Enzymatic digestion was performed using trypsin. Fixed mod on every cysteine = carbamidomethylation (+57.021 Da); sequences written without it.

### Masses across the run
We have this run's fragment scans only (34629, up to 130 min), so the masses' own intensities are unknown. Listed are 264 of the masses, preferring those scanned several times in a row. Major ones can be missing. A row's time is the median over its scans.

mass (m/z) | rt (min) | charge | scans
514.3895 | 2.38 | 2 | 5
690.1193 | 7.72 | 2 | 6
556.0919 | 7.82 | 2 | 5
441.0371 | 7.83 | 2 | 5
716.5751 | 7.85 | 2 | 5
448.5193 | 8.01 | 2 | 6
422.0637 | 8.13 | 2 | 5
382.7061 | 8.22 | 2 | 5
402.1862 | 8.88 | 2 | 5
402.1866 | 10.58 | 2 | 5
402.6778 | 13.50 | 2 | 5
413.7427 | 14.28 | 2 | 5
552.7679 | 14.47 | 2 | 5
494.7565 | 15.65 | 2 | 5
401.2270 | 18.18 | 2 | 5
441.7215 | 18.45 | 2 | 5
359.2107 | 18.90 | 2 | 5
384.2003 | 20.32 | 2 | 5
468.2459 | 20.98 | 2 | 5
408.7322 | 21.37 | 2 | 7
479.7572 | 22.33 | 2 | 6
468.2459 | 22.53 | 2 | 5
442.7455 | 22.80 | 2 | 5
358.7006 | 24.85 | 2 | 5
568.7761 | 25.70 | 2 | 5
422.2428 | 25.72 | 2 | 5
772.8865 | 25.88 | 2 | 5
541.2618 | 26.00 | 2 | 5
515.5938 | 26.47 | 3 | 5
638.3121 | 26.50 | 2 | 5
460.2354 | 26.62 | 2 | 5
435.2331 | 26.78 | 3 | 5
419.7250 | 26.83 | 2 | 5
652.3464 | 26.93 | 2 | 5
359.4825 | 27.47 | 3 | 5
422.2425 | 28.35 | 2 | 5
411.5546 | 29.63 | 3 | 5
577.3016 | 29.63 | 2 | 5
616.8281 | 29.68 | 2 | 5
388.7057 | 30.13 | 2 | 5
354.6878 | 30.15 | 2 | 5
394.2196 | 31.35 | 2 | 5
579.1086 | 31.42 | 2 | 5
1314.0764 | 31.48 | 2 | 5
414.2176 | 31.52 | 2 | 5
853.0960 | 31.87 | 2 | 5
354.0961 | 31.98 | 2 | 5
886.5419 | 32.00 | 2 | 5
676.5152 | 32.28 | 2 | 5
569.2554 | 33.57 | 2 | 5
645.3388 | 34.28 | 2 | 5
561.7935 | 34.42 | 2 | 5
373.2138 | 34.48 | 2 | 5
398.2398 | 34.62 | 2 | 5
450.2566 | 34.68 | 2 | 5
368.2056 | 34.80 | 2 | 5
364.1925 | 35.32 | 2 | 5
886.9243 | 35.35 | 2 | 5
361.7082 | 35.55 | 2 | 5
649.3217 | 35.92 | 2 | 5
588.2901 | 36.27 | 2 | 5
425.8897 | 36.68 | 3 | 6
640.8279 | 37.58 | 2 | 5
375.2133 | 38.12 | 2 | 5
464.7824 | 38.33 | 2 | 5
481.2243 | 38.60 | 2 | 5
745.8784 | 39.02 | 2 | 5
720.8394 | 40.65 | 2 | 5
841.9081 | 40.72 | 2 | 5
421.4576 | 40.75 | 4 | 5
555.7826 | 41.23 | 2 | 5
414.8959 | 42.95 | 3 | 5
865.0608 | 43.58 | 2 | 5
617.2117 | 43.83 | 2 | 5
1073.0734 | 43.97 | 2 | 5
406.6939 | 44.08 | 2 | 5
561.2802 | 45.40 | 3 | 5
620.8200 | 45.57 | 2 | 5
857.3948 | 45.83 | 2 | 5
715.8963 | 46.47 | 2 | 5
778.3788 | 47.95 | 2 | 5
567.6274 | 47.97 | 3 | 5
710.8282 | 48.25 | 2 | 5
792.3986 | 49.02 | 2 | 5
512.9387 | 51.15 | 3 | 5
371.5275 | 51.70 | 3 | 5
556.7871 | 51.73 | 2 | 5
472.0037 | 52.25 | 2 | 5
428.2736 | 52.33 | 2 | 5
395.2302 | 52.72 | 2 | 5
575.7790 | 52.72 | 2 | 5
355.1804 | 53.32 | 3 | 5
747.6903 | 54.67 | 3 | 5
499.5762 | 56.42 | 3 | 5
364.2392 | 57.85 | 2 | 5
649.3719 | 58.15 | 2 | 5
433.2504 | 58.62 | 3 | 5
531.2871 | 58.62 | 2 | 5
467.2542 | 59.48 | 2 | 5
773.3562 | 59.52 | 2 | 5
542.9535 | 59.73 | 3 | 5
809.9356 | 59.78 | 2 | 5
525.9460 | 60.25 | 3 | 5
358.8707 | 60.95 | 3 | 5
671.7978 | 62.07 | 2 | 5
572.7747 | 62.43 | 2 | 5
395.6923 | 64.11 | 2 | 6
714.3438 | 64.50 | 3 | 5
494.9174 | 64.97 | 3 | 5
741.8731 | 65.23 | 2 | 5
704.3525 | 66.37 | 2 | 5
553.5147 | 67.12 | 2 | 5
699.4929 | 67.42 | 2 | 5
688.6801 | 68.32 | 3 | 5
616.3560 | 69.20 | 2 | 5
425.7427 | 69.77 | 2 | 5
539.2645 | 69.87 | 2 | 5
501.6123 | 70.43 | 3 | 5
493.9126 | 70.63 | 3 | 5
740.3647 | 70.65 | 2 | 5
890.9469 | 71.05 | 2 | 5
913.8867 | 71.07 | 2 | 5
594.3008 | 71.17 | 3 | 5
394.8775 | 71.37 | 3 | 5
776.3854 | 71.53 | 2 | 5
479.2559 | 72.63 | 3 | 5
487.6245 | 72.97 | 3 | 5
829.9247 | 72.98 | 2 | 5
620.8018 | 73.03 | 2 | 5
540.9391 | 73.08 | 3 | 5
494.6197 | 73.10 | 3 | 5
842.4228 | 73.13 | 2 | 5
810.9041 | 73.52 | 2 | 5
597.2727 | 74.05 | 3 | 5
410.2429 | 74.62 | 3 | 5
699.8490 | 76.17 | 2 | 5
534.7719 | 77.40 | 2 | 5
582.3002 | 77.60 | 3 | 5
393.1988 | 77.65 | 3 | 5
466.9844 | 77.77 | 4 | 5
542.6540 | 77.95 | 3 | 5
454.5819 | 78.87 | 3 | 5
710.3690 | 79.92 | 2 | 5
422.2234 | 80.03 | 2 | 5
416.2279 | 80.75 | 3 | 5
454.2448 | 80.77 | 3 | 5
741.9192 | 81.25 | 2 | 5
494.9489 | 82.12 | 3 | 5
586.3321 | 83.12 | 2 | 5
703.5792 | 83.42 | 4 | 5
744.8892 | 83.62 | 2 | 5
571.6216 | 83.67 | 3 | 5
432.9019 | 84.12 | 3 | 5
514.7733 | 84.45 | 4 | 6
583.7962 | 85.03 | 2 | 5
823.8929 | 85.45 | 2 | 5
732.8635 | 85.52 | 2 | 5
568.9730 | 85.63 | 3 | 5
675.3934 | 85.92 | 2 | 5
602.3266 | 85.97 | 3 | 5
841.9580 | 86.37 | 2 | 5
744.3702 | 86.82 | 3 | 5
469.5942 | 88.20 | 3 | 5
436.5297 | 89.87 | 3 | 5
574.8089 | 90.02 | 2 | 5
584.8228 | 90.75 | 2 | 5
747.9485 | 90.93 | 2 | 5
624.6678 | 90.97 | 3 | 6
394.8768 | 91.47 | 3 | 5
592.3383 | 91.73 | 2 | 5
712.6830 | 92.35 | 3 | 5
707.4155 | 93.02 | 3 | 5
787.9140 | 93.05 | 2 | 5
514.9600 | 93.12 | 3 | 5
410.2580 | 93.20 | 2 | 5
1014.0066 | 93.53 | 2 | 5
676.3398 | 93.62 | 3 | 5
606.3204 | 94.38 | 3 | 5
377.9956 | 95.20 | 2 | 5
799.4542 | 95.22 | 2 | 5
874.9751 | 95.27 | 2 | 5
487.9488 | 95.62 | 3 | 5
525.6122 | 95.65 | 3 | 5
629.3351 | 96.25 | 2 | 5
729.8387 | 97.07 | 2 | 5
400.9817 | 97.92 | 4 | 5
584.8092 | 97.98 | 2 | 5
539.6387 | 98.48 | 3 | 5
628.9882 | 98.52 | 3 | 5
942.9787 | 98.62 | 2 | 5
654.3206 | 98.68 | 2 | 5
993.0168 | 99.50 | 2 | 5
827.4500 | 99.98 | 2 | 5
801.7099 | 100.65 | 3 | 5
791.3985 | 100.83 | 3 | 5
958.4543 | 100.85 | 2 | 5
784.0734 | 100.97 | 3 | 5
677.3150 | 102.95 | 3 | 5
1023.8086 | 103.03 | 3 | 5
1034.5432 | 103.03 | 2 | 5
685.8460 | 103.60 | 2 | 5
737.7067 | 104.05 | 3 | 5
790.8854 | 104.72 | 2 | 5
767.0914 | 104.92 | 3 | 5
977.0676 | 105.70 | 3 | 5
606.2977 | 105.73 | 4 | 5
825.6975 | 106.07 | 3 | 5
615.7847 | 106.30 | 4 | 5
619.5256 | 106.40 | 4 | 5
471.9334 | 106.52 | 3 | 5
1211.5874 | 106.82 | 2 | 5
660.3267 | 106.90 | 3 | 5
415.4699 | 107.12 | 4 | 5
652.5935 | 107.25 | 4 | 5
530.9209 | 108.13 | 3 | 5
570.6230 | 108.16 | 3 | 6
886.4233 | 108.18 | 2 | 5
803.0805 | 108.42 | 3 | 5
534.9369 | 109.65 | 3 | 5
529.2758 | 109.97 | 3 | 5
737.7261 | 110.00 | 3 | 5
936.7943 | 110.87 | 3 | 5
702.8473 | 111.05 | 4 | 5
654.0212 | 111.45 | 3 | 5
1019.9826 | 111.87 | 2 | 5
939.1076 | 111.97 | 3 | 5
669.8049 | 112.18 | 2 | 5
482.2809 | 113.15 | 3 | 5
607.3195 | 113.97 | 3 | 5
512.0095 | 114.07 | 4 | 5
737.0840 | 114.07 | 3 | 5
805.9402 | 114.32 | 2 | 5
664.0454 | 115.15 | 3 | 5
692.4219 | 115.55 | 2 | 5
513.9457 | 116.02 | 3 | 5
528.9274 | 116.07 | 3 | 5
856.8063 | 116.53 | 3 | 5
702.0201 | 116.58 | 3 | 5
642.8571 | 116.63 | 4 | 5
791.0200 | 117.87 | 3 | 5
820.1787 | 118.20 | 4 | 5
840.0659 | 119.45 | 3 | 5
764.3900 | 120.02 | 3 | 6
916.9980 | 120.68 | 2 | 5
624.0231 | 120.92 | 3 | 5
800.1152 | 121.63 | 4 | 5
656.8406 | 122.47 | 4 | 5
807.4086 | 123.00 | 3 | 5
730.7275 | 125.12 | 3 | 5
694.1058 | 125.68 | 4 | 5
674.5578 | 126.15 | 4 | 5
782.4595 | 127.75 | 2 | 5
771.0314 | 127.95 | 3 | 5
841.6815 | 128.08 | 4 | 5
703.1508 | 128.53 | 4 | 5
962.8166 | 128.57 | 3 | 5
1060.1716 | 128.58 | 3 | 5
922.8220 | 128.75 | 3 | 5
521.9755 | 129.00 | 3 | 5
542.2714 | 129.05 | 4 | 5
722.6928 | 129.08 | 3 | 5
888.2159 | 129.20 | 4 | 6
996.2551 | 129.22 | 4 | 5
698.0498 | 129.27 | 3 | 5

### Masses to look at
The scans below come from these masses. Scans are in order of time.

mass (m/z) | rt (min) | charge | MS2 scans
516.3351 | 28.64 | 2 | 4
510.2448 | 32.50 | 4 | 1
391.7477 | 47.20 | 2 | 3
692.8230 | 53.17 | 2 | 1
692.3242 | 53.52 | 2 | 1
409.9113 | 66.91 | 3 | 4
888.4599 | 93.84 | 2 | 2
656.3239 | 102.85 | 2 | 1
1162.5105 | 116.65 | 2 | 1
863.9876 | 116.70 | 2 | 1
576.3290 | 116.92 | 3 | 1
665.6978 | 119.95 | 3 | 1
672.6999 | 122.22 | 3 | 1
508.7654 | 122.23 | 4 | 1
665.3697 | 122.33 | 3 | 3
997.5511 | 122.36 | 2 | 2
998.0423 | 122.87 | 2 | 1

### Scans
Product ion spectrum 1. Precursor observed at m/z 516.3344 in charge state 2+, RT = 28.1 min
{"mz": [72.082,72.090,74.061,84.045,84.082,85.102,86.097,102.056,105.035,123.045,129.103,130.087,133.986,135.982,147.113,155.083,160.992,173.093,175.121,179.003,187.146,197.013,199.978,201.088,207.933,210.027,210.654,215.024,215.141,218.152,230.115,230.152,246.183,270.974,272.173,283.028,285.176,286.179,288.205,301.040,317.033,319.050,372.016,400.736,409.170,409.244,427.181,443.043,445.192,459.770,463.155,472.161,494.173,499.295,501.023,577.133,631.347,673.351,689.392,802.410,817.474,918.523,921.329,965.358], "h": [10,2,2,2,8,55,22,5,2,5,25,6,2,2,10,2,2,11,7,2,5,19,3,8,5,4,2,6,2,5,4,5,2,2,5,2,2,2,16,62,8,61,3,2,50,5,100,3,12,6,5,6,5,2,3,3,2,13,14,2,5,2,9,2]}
Labelled peaks: no ion series assigned
Best candidate: not identified

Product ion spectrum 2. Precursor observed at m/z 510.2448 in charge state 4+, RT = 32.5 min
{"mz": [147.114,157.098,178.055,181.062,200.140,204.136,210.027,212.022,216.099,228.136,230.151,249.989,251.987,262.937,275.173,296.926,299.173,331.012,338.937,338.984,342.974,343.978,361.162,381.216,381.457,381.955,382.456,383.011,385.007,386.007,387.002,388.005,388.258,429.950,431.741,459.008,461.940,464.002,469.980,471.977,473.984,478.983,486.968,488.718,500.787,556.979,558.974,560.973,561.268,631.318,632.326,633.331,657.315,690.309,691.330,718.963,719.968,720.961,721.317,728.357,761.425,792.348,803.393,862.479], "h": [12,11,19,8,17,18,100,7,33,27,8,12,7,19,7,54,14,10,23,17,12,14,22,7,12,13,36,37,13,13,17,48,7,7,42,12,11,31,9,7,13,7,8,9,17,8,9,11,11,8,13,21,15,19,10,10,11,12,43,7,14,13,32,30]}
Labelled peaks: no ion series assigned
Best candidate: unassigned

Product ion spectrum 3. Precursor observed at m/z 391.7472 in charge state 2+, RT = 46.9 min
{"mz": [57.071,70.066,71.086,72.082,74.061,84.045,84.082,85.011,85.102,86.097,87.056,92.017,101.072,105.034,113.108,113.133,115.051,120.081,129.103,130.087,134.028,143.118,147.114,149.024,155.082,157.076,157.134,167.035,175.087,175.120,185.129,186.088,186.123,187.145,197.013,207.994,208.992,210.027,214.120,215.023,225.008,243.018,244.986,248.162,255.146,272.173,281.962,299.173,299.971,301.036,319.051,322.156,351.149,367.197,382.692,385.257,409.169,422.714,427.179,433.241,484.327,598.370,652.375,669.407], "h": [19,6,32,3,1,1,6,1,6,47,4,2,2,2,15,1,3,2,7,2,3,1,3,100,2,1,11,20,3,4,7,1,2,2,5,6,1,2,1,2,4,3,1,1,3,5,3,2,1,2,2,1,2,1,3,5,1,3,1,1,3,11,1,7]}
Labelled peaks:
  70.066 P immonium
  72.082 V immonium
  86.097 L/I immonium
  87.056 N immonium
  157.134 a2
  175.120 y1
  185.129 b2
  255.146 y2-NH3
  272.173 y2
  299.173 b3
  385.257 y3
  484.327 y4
  598.370 y5
  652.375 y6-NH3
  669.407 y6
Best candidate: IANVIPR (very high, 99%)

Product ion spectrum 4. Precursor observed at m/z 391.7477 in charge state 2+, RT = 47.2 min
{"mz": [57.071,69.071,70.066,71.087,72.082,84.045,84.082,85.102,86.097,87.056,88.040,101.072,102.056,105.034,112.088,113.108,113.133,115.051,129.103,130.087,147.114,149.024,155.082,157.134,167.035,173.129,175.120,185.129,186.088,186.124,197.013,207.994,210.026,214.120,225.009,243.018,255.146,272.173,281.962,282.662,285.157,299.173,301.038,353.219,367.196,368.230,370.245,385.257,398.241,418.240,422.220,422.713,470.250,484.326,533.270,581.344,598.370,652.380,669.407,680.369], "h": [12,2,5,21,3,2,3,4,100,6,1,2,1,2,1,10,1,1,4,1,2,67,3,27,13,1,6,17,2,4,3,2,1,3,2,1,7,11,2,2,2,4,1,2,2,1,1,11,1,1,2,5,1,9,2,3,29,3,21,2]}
Same precursor as scan 3 and at about the same time. The peaks in common include scan 3's b2, b3, y1, y2, y3, y4, y5 and y6.
Labelled peaks:
  70.066 P immonium
  72.082 V immonium
  86.097 L/I immonium
  87.056 N immonium
  112.088 R-NH3 immonium
  157.134 a2
  175.120 y1
  185.129 b2
  186.088 int. AN
  186.124 int. NV-CO
  214.120 int. NV
  255.146 y2-NH3
  272.173 y2
  285.157 int. ANV
  299.173 b3
  368.230 y3-NH3
  370.245 a4
  385.257 y3
  398.241 b4
  484.326 y4
  581.344 y5-NH3
  598.370 y5
  652.380 y6-NH3
  669.407 y6
Best candidate: IANVIPR (very high, 99%)

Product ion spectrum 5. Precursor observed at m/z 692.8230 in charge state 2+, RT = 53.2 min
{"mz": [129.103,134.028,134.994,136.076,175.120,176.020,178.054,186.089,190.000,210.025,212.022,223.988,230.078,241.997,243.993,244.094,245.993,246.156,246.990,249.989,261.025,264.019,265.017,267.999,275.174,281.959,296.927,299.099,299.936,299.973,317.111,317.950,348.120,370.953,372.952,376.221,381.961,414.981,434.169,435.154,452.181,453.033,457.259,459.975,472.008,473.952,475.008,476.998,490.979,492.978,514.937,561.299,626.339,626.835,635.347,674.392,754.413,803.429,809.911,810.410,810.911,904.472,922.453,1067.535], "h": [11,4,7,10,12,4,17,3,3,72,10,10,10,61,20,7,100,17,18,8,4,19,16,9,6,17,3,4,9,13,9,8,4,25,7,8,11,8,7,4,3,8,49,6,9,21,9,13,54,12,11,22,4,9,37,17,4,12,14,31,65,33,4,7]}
Labelled peaks:
  129.103 y1-H2O
  136.076 Y immonium
  230.078 b3
  275.174 y2
  299.099 b4-H2O
  317.111 b4
  376.221 y3
  561.299 y6
  674.392 y7
  803.429 y8
  904.472 y9
  1067.535 y10
Best candidate: GGDSYTELGGATQK with an M+1 precursor (high, 90%)

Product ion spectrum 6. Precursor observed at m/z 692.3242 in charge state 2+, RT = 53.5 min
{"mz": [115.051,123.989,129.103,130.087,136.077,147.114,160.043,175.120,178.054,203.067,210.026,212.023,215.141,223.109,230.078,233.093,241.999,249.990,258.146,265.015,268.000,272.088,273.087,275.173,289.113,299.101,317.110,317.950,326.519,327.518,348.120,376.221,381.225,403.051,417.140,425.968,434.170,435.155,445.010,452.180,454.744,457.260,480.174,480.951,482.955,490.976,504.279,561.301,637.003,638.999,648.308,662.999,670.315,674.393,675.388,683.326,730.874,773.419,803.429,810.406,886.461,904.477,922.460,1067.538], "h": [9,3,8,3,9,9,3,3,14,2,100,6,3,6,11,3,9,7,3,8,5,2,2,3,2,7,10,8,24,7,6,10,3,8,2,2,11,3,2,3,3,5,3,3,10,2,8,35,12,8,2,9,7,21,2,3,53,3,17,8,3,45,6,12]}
Labelled peaks:
  115.051 b2
  129.103 y1-H2O
  130.087 y1-NH3
  136.077 Y immonium
  147.114 y1
  230.078 b3
  258.146 y2-NH3
  275.173 y2
  289.113 a4
  299.101 b4-H2O
  317.110 b4
  376.221 y3
  452.180 a5
  480.174 b5
  504.279 y5
  561.301 y6
  683.326 precursor-H2O++
  803.429 y8
  886.461 y9-H2O
  904.477 y9
  1067.538 y10
Best candidate: GGDSYTELGGATQK (very high, 99%)

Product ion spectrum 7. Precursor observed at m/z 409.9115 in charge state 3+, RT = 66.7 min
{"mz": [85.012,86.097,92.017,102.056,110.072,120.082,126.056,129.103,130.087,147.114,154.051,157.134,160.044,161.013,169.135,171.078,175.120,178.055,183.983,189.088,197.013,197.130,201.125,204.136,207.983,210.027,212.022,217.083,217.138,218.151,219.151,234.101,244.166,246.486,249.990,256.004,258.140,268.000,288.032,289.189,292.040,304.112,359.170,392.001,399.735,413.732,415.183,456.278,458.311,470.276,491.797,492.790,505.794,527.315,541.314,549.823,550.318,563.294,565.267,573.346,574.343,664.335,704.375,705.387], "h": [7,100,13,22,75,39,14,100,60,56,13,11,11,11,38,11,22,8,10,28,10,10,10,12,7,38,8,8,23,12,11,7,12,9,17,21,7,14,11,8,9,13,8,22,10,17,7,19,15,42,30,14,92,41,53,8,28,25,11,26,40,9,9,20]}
Labelled peaks:
  86.097 L/I immonium
  129.103 y1-H2O
  130.087 y1-NH3
  147.114 y1
  201.125 y2-NH3
  218.151 y2
  258.140 b4++
  289.189 y3
  359.170 b3
  413.732 b7++
  470.276 b8++
  505.794 b9++
  527.315 y10-H2O++
  541.314 b10++
Best candidate: RSDRPTLIAAK (very high, 99%)

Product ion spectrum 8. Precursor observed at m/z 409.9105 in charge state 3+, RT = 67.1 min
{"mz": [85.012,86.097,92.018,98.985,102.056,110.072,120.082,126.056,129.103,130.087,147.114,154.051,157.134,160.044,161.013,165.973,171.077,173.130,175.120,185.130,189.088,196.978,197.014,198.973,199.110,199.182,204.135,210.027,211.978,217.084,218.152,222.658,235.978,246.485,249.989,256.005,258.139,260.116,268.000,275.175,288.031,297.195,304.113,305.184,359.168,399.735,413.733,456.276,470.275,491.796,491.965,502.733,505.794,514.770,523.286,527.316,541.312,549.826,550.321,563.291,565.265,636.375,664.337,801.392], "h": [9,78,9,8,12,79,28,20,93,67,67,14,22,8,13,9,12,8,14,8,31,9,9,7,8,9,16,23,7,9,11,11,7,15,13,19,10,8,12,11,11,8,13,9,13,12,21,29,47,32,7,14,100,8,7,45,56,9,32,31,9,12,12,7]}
Same precursor as scan 7 and at about the same time. Shared peaks include scan 7's b3, b4++, b7++, b8++, b9++, b10++, y1 and y2.
Labelled peaks:
  86.097 L/I immonium
  129.103 y1-H2O
  130.087 y1-NH3
  147.114 y1
  218.152 y2
  258.139 b4++
  359.168 b3
  413.733 b7++
  470.275 b8++
  505.794 b9++
  541.312 b10++
Best candidate: RSDRPTLIAAK (very high, 99%)

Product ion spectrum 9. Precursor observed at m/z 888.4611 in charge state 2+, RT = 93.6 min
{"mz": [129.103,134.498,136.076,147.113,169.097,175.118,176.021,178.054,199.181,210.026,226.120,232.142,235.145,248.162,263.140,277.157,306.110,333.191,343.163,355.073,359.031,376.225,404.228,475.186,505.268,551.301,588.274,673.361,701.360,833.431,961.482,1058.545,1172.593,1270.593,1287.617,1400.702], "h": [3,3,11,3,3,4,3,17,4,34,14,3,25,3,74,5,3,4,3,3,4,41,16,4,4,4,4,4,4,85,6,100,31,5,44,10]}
Labelled peaks:
  136.076 Y immonium
  175.118 y1
  226.120 int. PQ
  232.142 y2
  235.145 a2
  263.140 b2
  277.157 int. YL
  333.191 y3
  343.163 int. IDN
  376.225 b3
  404.228 y4
  505.268 int. YLID
  551.301 y5
  701.360 b6-NH3
  833.431 y8
  961.482 y9
  1058.545 y10
  1172.593 y11
  1270.593 y12-NH3
  1287.617 y12
  1400.702 y13
Best candidate: VYLIDNPQPNAFATGR (very high, 99%)

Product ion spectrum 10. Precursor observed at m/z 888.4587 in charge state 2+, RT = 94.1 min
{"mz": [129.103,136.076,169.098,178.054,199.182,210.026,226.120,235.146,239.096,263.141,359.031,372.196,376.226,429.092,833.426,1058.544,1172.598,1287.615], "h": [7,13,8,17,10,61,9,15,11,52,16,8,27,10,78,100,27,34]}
Same precursor as scan 9 and at about the same time. The peaks in common include scan 9's b2, b3, y8, y10, y11 and y12.
Labelled peaks:
  136.076 Y immonium
  226.120 int. PQ
  235.146 a2
  263.141 b2
  376.226 b3
  833.426 y8
  1058.544 y10
  1172.598 y11
  1287.615 y12
Best candidate: VYLIDNPQPNAFATGR (high, 90%)

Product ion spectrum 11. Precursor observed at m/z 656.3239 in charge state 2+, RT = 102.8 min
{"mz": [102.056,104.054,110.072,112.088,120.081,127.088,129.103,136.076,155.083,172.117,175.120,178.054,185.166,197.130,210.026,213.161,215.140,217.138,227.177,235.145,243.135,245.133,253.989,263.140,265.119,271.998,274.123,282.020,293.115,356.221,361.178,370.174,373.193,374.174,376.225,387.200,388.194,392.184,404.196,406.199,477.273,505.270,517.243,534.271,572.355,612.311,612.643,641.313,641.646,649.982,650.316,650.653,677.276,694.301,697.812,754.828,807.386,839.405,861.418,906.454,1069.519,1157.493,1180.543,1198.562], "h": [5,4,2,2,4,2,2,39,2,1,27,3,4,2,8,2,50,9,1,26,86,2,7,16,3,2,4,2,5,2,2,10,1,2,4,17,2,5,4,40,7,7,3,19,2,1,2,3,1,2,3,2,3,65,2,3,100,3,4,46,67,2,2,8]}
Labelled peaks:
  102.056 E immonium
  112.088 R-NH3 immonium
  120.081 F immonium
  136.076 Y immonium
  175.120 y1
  185.166 int. VI-CO
  213.161 int. VI
  215.140 a2
  235.145 int. YV-CO
  243.135 b2
  263.140 int. YV
  265.119 int. EY-CO
  274.123 int. IC
  293.115 int. EY
  370.174 y3-NH3
  373.193 int. VIC
  374.174 int. EYV-H2O
  376.225 int. YVI
  387.200 y3
  392.184 int. EYV
  404.196 y6++
  406.199 b3
  477.273 a4
  505.270 b4
  517.243 y4-NH3
  534.271 y4
  677.276 y5-NH3
  694.301 y5
  807.386 y6
  906.454 y7
  1069.519 y8
  1180.543 y9-H2O
  1198.562 y9
Best candidate: LEYVICFPDR (very high, 99%)

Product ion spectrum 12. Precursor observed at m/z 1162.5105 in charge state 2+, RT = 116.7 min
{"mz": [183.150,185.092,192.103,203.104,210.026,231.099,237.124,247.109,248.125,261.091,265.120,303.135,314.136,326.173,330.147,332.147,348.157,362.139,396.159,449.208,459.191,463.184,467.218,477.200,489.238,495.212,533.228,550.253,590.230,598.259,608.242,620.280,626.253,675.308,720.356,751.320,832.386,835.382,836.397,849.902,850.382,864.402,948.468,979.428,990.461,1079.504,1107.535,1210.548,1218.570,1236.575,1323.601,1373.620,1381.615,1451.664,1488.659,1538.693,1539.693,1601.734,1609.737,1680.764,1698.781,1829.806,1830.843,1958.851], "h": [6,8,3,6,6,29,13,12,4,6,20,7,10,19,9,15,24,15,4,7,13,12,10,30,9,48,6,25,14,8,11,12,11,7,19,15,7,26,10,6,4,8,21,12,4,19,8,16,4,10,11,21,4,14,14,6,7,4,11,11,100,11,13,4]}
Labelled peaks:
  185.092 int. TT-H2O
  203.104 int. TT
  231.099 int. TE
  237.124 a2
  247.109 b2-H2O
  248.125 y3
  261.091 int. EM
  265.120 b2
  314.136 int. TTE-H2O
  326.173 int. PLD
  332.147 int. TTE
  348.157 b3-H2O
  362.139 int. TEM
  459.191 int. TEMP
  467.218 a4
  477.200 b4-H2O
  489.238 int. PLDY
  495.212 b4
  598.259 a5
  608.242 b5-H2O
  620.280 int. PLDYM
  626.253 b5
  720.356 y8
  751.320 int. PLDYMM
  835.382 y9
  836.397 b7
  849.902 y16++
  948.468 y10
  1079.504 y11
  1210.548 y12
  1373.620 y13
  1488.659 y14
  1601.734 y15
  1680.764 y16-H2O
  1698.781 y16
  1829.806 y17
  1958.851 y18
Best candidate: YTTEMPLDYMMLDKESGASAA (very high, 99%)

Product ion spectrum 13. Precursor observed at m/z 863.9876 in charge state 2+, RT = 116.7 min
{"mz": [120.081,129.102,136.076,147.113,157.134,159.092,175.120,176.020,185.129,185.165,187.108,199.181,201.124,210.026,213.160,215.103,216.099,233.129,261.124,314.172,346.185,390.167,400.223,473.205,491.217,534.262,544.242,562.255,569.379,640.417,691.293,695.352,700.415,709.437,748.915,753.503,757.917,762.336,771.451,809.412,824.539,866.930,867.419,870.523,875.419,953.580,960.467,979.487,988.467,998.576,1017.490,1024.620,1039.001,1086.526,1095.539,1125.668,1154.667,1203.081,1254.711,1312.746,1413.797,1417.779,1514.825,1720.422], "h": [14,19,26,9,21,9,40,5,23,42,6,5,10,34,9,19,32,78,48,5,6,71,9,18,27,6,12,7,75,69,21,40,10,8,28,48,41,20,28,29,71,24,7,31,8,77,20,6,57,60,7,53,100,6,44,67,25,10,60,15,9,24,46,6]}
Labelled peaks:
  136.076 Y immonium
  157.134 int. AL-CO
  175.120 y1
  185.129 int. AL
  185.165 a2
  213.160 b2
  233.129 int. PY-CO
  261.124 int. PY
  314.172 int. EAL
  390.167 int. PYE
  491.217 int. PYET
  562.255 int. PYETA
  569.379 y5
  640.417 y6
  691.293 int. PYETAE
  748.915 y14-H2O++
  753.503 y7
  757.917 y14++
  824.539 y8
  953.580 y9
  1024.620 y10
  1125.668 y11
  1254.711 y12
  1417.779 y13
  1514.825 y14
Best candidate: IVPYETAEALAPALLR (very high, 99%)

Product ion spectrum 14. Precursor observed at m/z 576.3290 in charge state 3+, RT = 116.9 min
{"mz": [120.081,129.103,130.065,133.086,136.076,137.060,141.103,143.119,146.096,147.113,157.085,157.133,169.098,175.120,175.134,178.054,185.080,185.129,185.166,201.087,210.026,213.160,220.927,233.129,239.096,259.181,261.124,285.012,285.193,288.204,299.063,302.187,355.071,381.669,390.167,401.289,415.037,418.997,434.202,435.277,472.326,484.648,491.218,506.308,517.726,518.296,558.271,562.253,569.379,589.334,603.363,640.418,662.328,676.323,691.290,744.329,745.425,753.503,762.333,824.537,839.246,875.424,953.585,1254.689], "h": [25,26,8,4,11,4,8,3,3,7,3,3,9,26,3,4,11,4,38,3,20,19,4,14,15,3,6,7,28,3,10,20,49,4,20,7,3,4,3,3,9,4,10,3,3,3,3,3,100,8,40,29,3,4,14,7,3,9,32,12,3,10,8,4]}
The same neutral mass as scan 13, at another charge and at about the same time. Recurring here: scan 13's b2, y1, y5, y6, y7, y8 and y9.
Labelled peaks:
  136.076 Y immonium
  175.120 y1
  185.166 a2
  213.160 b2
  285.193 y5++
  288.204 y2
  390.167 int. PYE
  401.289 y3
  472.326 y4
  491.218 int. PYET
  562.253 int. PYETA
  569.379 y5
  640.418 y6
  753.503 y7
  824.537 y8
  953.585 y9
Best candidate: IVPYETAEALAPALLR (very high, 99%)

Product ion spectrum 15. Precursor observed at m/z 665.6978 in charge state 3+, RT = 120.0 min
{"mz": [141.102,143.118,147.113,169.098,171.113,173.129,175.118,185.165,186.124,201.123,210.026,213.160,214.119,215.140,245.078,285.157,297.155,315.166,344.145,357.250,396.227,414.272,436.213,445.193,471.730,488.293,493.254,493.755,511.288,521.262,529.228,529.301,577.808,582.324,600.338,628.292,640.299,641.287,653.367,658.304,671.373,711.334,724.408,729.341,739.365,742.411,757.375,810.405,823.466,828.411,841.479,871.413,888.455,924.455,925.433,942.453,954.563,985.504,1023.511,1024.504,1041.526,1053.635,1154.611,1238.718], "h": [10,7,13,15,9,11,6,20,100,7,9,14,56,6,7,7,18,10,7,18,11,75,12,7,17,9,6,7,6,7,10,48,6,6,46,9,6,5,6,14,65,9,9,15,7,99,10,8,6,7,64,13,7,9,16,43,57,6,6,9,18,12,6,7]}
Labelled peaks:
  143.118 int. AV-CO
  147.113 y1
  171.113 int. AV
  173.129 int. VT-CO
  185.165 int. VL-CO
  186.124 a2
  201.123 int. VT
  213.160 int. VL
  214.119 b2
  245.078 int. DE
  285.157 int. VNA
  297.155 b3-H2O
  315.166 b3
  344.145 int. VDE
  357.250 y3
  396.227 b4-H2O
  414.272 y4
  445.193 int. TVDE
  529.301 y5
  600.338 y6
  640.299 b6-H2O
  658.304 b6
  671.373 y7
  739.365 b7-H2O
  742.411 y8
  757.375 b7
  841.479 y9
  871.413 b8
  925.433 b9-NH3
  942.453 b9
  954.563 y10
  1023.511 b10-H2O
  1024.504 b10-NH3
  1041.526 b10
  1053.635 y11
  1154.611 b11
  1238.718 y13
Best candidate: NVTVDEVNAVLVAAAN[Deamidated]GPLK (very high, 99%)

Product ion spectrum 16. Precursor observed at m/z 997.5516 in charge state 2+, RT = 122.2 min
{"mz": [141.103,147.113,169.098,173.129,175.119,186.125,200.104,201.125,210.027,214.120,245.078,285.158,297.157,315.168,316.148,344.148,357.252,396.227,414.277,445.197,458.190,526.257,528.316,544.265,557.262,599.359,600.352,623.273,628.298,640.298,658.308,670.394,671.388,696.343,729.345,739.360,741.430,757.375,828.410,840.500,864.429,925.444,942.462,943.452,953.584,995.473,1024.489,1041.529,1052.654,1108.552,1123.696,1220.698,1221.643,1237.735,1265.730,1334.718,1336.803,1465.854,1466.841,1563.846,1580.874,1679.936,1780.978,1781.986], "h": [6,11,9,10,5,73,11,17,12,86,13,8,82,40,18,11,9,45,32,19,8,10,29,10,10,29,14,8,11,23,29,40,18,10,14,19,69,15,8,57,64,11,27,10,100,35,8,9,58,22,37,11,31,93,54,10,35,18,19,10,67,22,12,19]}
Against scan 15, the neutral mass is about 0.98 Da lighter. Shared peaks include scan 15's b3, b6, b7, b9, b10, y1, y3 and y4. Shifted by that mass: scan 15's y5 to 528.316, y6 to 599.359, y7 to 670.394, y8 to 741.430, y9 to 840.500.
Labelled peaks:
  147.113 y1
  173.129 int. VT-CO
  186.125 a2
  201.125 int. VT
  214.120 b2
  245.078 int. DE
  285.158 int. VNA
  297.157 b3-H2O
  315.168 b3
  344.148 int. VDE
  357.252 y3
  396.227 b4-H2O
  414.277 y4
  445.197 int. TVDE
  458.190 int. DEVN
  528.316 y5
  599.359 y6
  640.298 b6-H2O
  658.308 b6
  670.394 y7
  739.360 b7-H2O
  741.430 y8
  757.375 b7
  840.500 y9
  942.462 b9
  953.584 y10
  1041.529 b10
  1052.654 y11
  1123.696 y12
  1220.698 y13-NH3
  1237.735 y13
  1336.803 y14
  1465.854 y15
  1563.846 y16-NH3
  1580.874 y16
  1679.936 y17
  1780.978 y18
  1781.986 y18 iso1
Best candidate: NVTVDEVNAVLVAAANGPLK (very high, 99%)

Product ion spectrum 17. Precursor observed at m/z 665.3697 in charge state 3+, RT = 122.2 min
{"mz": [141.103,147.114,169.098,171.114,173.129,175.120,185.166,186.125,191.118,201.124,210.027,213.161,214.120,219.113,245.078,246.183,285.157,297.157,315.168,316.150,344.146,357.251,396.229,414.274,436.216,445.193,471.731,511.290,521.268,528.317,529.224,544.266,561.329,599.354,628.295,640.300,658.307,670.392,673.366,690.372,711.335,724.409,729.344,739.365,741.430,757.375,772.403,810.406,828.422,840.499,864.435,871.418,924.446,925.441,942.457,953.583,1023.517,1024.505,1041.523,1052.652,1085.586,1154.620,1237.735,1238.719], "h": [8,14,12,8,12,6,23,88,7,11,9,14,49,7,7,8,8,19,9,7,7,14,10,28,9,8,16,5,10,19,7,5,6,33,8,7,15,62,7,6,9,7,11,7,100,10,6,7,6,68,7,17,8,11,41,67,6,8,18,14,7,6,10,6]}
Same neutral mass as scan 16, at another charge and at about the same time. The peaks in common include scan 16's y5, y6, y7, y8, y9, y10, y11 and y13.
Labelled peaks:
  147.114 y1
  171.114 int. AV
  173.129 int. VT-CO
  185.166 int. VL-CO
  186.125 a2
  201.124 int. VT
  213.161 int. VL
  214.120 b2
  245.078 int. DE
  285.157 int. VNA
  297.157 b3-H2O
  315.168 b3
  316.150 int. TVD
  344.146 int. VDE
  357.251 y3
  396.229 b4-H2O
  414.274 y4
  445.193 int. TVDE
  511.290 y5-NH3
  528.317 y5
  599.354 y6
  640.300 b6-H2O
  658.307 b6
  670.392 y7
  724.409 y8-NH3
  739.365 b7-H2O
  741.430 y8
  757.375 b7
  840.499 y9
  871.418 b8
  924.446 b9-H2O
  942.457 b9
  953.583 y10
  1023.517 b10-H2O
  1024.505 b10-NH3
  1041.523 b10
  1052.652 y11
  1154.620 b11
  1237.735 y13
Best candidate: NVTVDEVNAVLVAAANGPLK (very high, 99%)

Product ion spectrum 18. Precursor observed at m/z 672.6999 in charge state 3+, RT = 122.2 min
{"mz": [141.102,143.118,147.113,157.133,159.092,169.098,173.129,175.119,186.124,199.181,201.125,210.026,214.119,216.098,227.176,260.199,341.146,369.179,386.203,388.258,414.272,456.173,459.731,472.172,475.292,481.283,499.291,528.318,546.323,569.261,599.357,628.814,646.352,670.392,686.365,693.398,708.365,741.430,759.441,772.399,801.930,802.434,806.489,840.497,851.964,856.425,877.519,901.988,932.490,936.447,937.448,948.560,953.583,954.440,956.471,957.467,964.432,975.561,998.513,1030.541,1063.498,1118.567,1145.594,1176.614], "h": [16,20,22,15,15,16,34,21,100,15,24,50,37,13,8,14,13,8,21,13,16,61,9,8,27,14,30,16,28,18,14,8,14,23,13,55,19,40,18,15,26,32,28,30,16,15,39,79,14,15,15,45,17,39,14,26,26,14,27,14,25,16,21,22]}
Compared with scan 16, the neutral mass is about 21.99 Da heavier. Recurring here: scan 16's y1, y4, y5, y6, y7, y8, y9 and y10. Moved by the same mass: that scan's b9 to 964.432, b10 to 1063.498.
Labelled peaks:
  147.113 y1
  186.124 a2
  214.119 b2
  260.199 y2
  414.272 y4
  528.318 y5
  599.357 y6
  670.392 y7
  741.430 y8
  801.930 y16++
  802.434 y16++ iso1
  840.497 y9
  901.988 y18++
  936.447 a9
  937.448 a9 iso1
  953.583 y10
  964.432 b9
  1063.498 b10
Best candidate: NVTVDEVNAVLVAAANGPLK plus a sodium ion in place of a proton (+21.982 Da), site not determined (high, 90%)
Probable second peptide in the scan: QSGILPDQDIAALFASGALK (3+), giving b2 216.098, b4 386.203, y4 388.258, y5 475.292, b5 499.291, y6 546.323, y7 693.398, y9 877.519, y10 948.560

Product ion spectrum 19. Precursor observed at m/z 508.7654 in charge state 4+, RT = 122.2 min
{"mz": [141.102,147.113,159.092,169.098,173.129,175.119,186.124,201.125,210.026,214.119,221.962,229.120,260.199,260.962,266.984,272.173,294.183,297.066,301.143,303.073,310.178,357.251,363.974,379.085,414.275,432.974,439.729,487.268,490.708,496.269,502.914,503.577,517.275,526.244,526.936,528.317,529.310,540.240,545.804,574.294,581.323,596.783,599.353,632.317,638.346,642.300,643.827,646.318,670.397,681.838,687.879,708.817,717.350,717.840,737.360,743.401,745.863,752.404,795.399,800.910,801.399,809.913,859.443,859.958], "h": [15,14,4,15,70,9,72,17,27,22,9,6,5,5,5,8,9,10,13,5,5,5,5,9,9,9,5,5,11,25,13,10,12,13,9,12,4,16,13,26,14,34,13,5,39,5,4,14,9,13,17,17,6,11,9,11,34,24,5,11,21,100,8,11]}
Labelled peaks: no ion series assigned
Best candidate: no reliable match

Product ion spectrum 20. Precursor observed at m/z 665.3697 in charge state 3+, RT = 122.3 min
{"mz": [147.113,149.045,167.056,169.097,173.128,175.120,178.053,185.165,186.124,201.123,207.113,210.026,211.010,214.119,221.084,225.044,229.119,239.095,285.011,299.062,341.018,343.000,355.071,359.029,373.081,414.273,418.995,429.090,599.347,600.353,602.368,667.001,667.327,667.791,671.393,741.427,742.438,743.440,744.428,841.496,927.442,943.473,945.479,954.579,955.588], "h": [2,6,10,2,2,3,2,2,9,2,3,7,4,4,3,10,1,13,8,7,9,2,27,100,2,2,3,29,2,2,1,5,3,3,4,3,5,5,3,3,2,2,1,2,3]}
The same precursor as scan 17 and at about the same time. Recurring here: scan 17's b2, y1, y4, y6 and y8.
Labelled peaks:
  147.113 y1
  186.124 a2
  214.119 b2
  414.273 y4
  599.347 y6
  741.427 y8
Best candidate: NVTVDEVNAVLVAAANGPLK (high, 90%)

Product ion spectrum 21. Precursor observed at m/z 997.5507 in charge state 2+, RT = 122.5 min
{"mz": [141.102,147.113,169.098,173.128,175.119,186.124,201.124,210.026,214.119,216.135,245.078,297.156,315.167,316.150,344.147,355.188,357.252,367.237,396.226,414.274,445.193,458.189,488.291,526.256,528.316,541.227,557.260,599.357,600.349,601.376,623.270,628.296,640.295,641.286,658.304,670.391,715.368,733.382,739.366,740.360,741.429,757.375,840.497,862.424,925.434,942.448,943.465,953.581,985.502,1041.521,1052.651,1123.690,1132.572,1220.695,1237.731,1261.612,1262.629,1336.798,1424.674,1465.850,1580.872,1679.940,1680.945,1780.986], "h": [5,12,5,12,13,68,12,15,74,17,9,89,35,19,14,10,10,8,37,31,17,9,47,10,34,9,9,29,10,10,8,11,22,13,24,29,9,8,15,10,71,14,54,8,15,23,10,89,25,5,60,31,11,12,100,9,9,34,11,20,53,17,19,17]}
Same neutral mass as scan 17, at another charge and at about the same time. Recurring here: scan 17's y5, y6, y7, y8, y9, y10, y11 and y13.
Labelled peaks:
  147.113 y1
  173.128 int. VT-CO
  186.124 a2
  201.124 int. VT
  214.119 b2
  245.078 int. DE
  297.156 b3-H2O
  315.167 b3
  316.150 int. TVD
  344.147 int. VDE
  357.252 y3
  396.226 b4-H2O
  414.274 y4
  445.193 int. TVDE
  458.189 int. DEVN
  528.316 y5
  599.357 y6
  640.295 b6-H2O
  641.286 b6-NH3
  658.304 b6
  670.391 y7
  739.366 b7-H2O
  741.429 y8
  757.375 b7
  840.497 y9
  925.434 b9-NH3
  942.448 b9
  953.581 y10
  1041.521 b10
  1052.651 y11
  1123.690 y12
  1220.695 y13-NH3
  1237.731 y13
  1336.798 y14
  1465.850 y15
  1580.872 y16
  1679.940 y17
  1680.945 y17 iso1
  1780.986 y18
Best candidate: NVTVDEVNAVLVAAANGPLK (very high, 99%)

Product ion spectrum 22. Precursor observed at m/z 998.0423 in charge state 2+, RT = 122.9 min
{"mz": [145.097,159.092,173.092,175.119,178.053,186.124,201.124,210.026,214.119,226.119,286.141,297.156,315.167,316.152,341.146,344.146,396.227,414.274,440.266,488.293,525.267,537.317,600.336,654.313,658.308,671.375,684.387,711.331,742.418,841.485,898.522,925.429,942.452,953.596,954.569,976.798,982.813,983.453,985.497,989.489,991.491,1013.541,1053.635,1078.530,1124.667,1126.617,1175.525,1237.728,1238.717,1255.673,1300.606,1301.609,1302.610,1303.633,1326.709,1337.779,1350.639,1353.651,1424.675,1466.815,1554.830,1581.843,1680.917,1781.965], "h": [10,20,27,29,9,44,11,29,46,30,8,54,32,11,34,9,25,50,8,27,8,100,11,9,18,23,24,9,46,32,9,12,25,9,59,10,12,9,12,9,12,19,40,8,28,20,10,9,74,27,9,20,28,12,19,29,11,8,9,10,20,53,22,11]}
Same neutral mass as scan 15, at another charge, but 3 min later. Recurring here: that scan's y4, y6, y7, y8, y9, y10, y11 and y13.
Labelled peaks:
  186.124 a2
  201.124 int. VT
  214.119 b2
  297.156 b3-H2O
  315.167 b3
  316.152 int. TVD
  341.146 int. AN[Deamidated]GP
  344.146 int. VDE
  396.227 b4-H2O
  414.274 y4
  600.336 y6
  658.308 b6
  671.375 y7
  742.418 y8
  841.485 y9
  925.429 b9-NH3
  942.452 b9
  954.569 y10
  1053.635 y11
  1124.667 y12
  1238.717 y13
  1337.779 y14
  1466.815 y15
  1581.843 b16
  1680.917 y17
  1781.965 y18
Best candidate: NVTVDEVNAVLVAAAN[Deamidated]GPLK (very high, 98%)

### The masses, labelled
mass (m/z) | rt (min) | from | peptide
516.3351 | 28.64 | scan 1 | unassigned
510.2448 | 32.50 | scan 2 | unassigned
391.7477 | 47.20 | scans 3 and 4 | IANVIPR
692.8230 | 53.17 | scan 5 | GGDSYTELGGATQK with an M+1 precursor
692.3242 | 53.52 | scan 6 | GGDSYTELGGATQK
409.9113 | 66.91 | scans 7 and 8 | RSDRPTLIAAK
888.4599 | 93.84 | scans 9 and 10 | VYLIDNPQPNAFATGR
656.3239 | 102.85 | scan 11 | LEYVICFPDR
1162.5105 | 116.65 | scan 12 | YTTEMPLDYMMLDKESGASAA
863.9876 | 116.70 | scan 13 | IVPYETAEALAPALLR
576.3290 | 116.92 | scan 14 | IVPYETAEALAPALLR
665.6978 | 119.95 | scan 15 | NVTVDEVNAVLVAAAN[Deamidated]GPLK
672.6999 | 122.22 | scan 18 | NVTVDEVNAVLVAAANGPLK + a sodium ion in place of a proton (+21.982 Da) (site open)
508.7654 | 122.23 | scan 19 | unassigned
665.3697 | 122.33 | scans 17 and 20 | NVTVDEVNAVLVAAANGPLK
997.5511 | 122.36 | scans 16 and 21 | NVTVDEVNAVLVAAANGPLK
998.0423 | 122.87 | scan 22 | NVTVDEVNAVLVAAAN[Deamidated]GPLK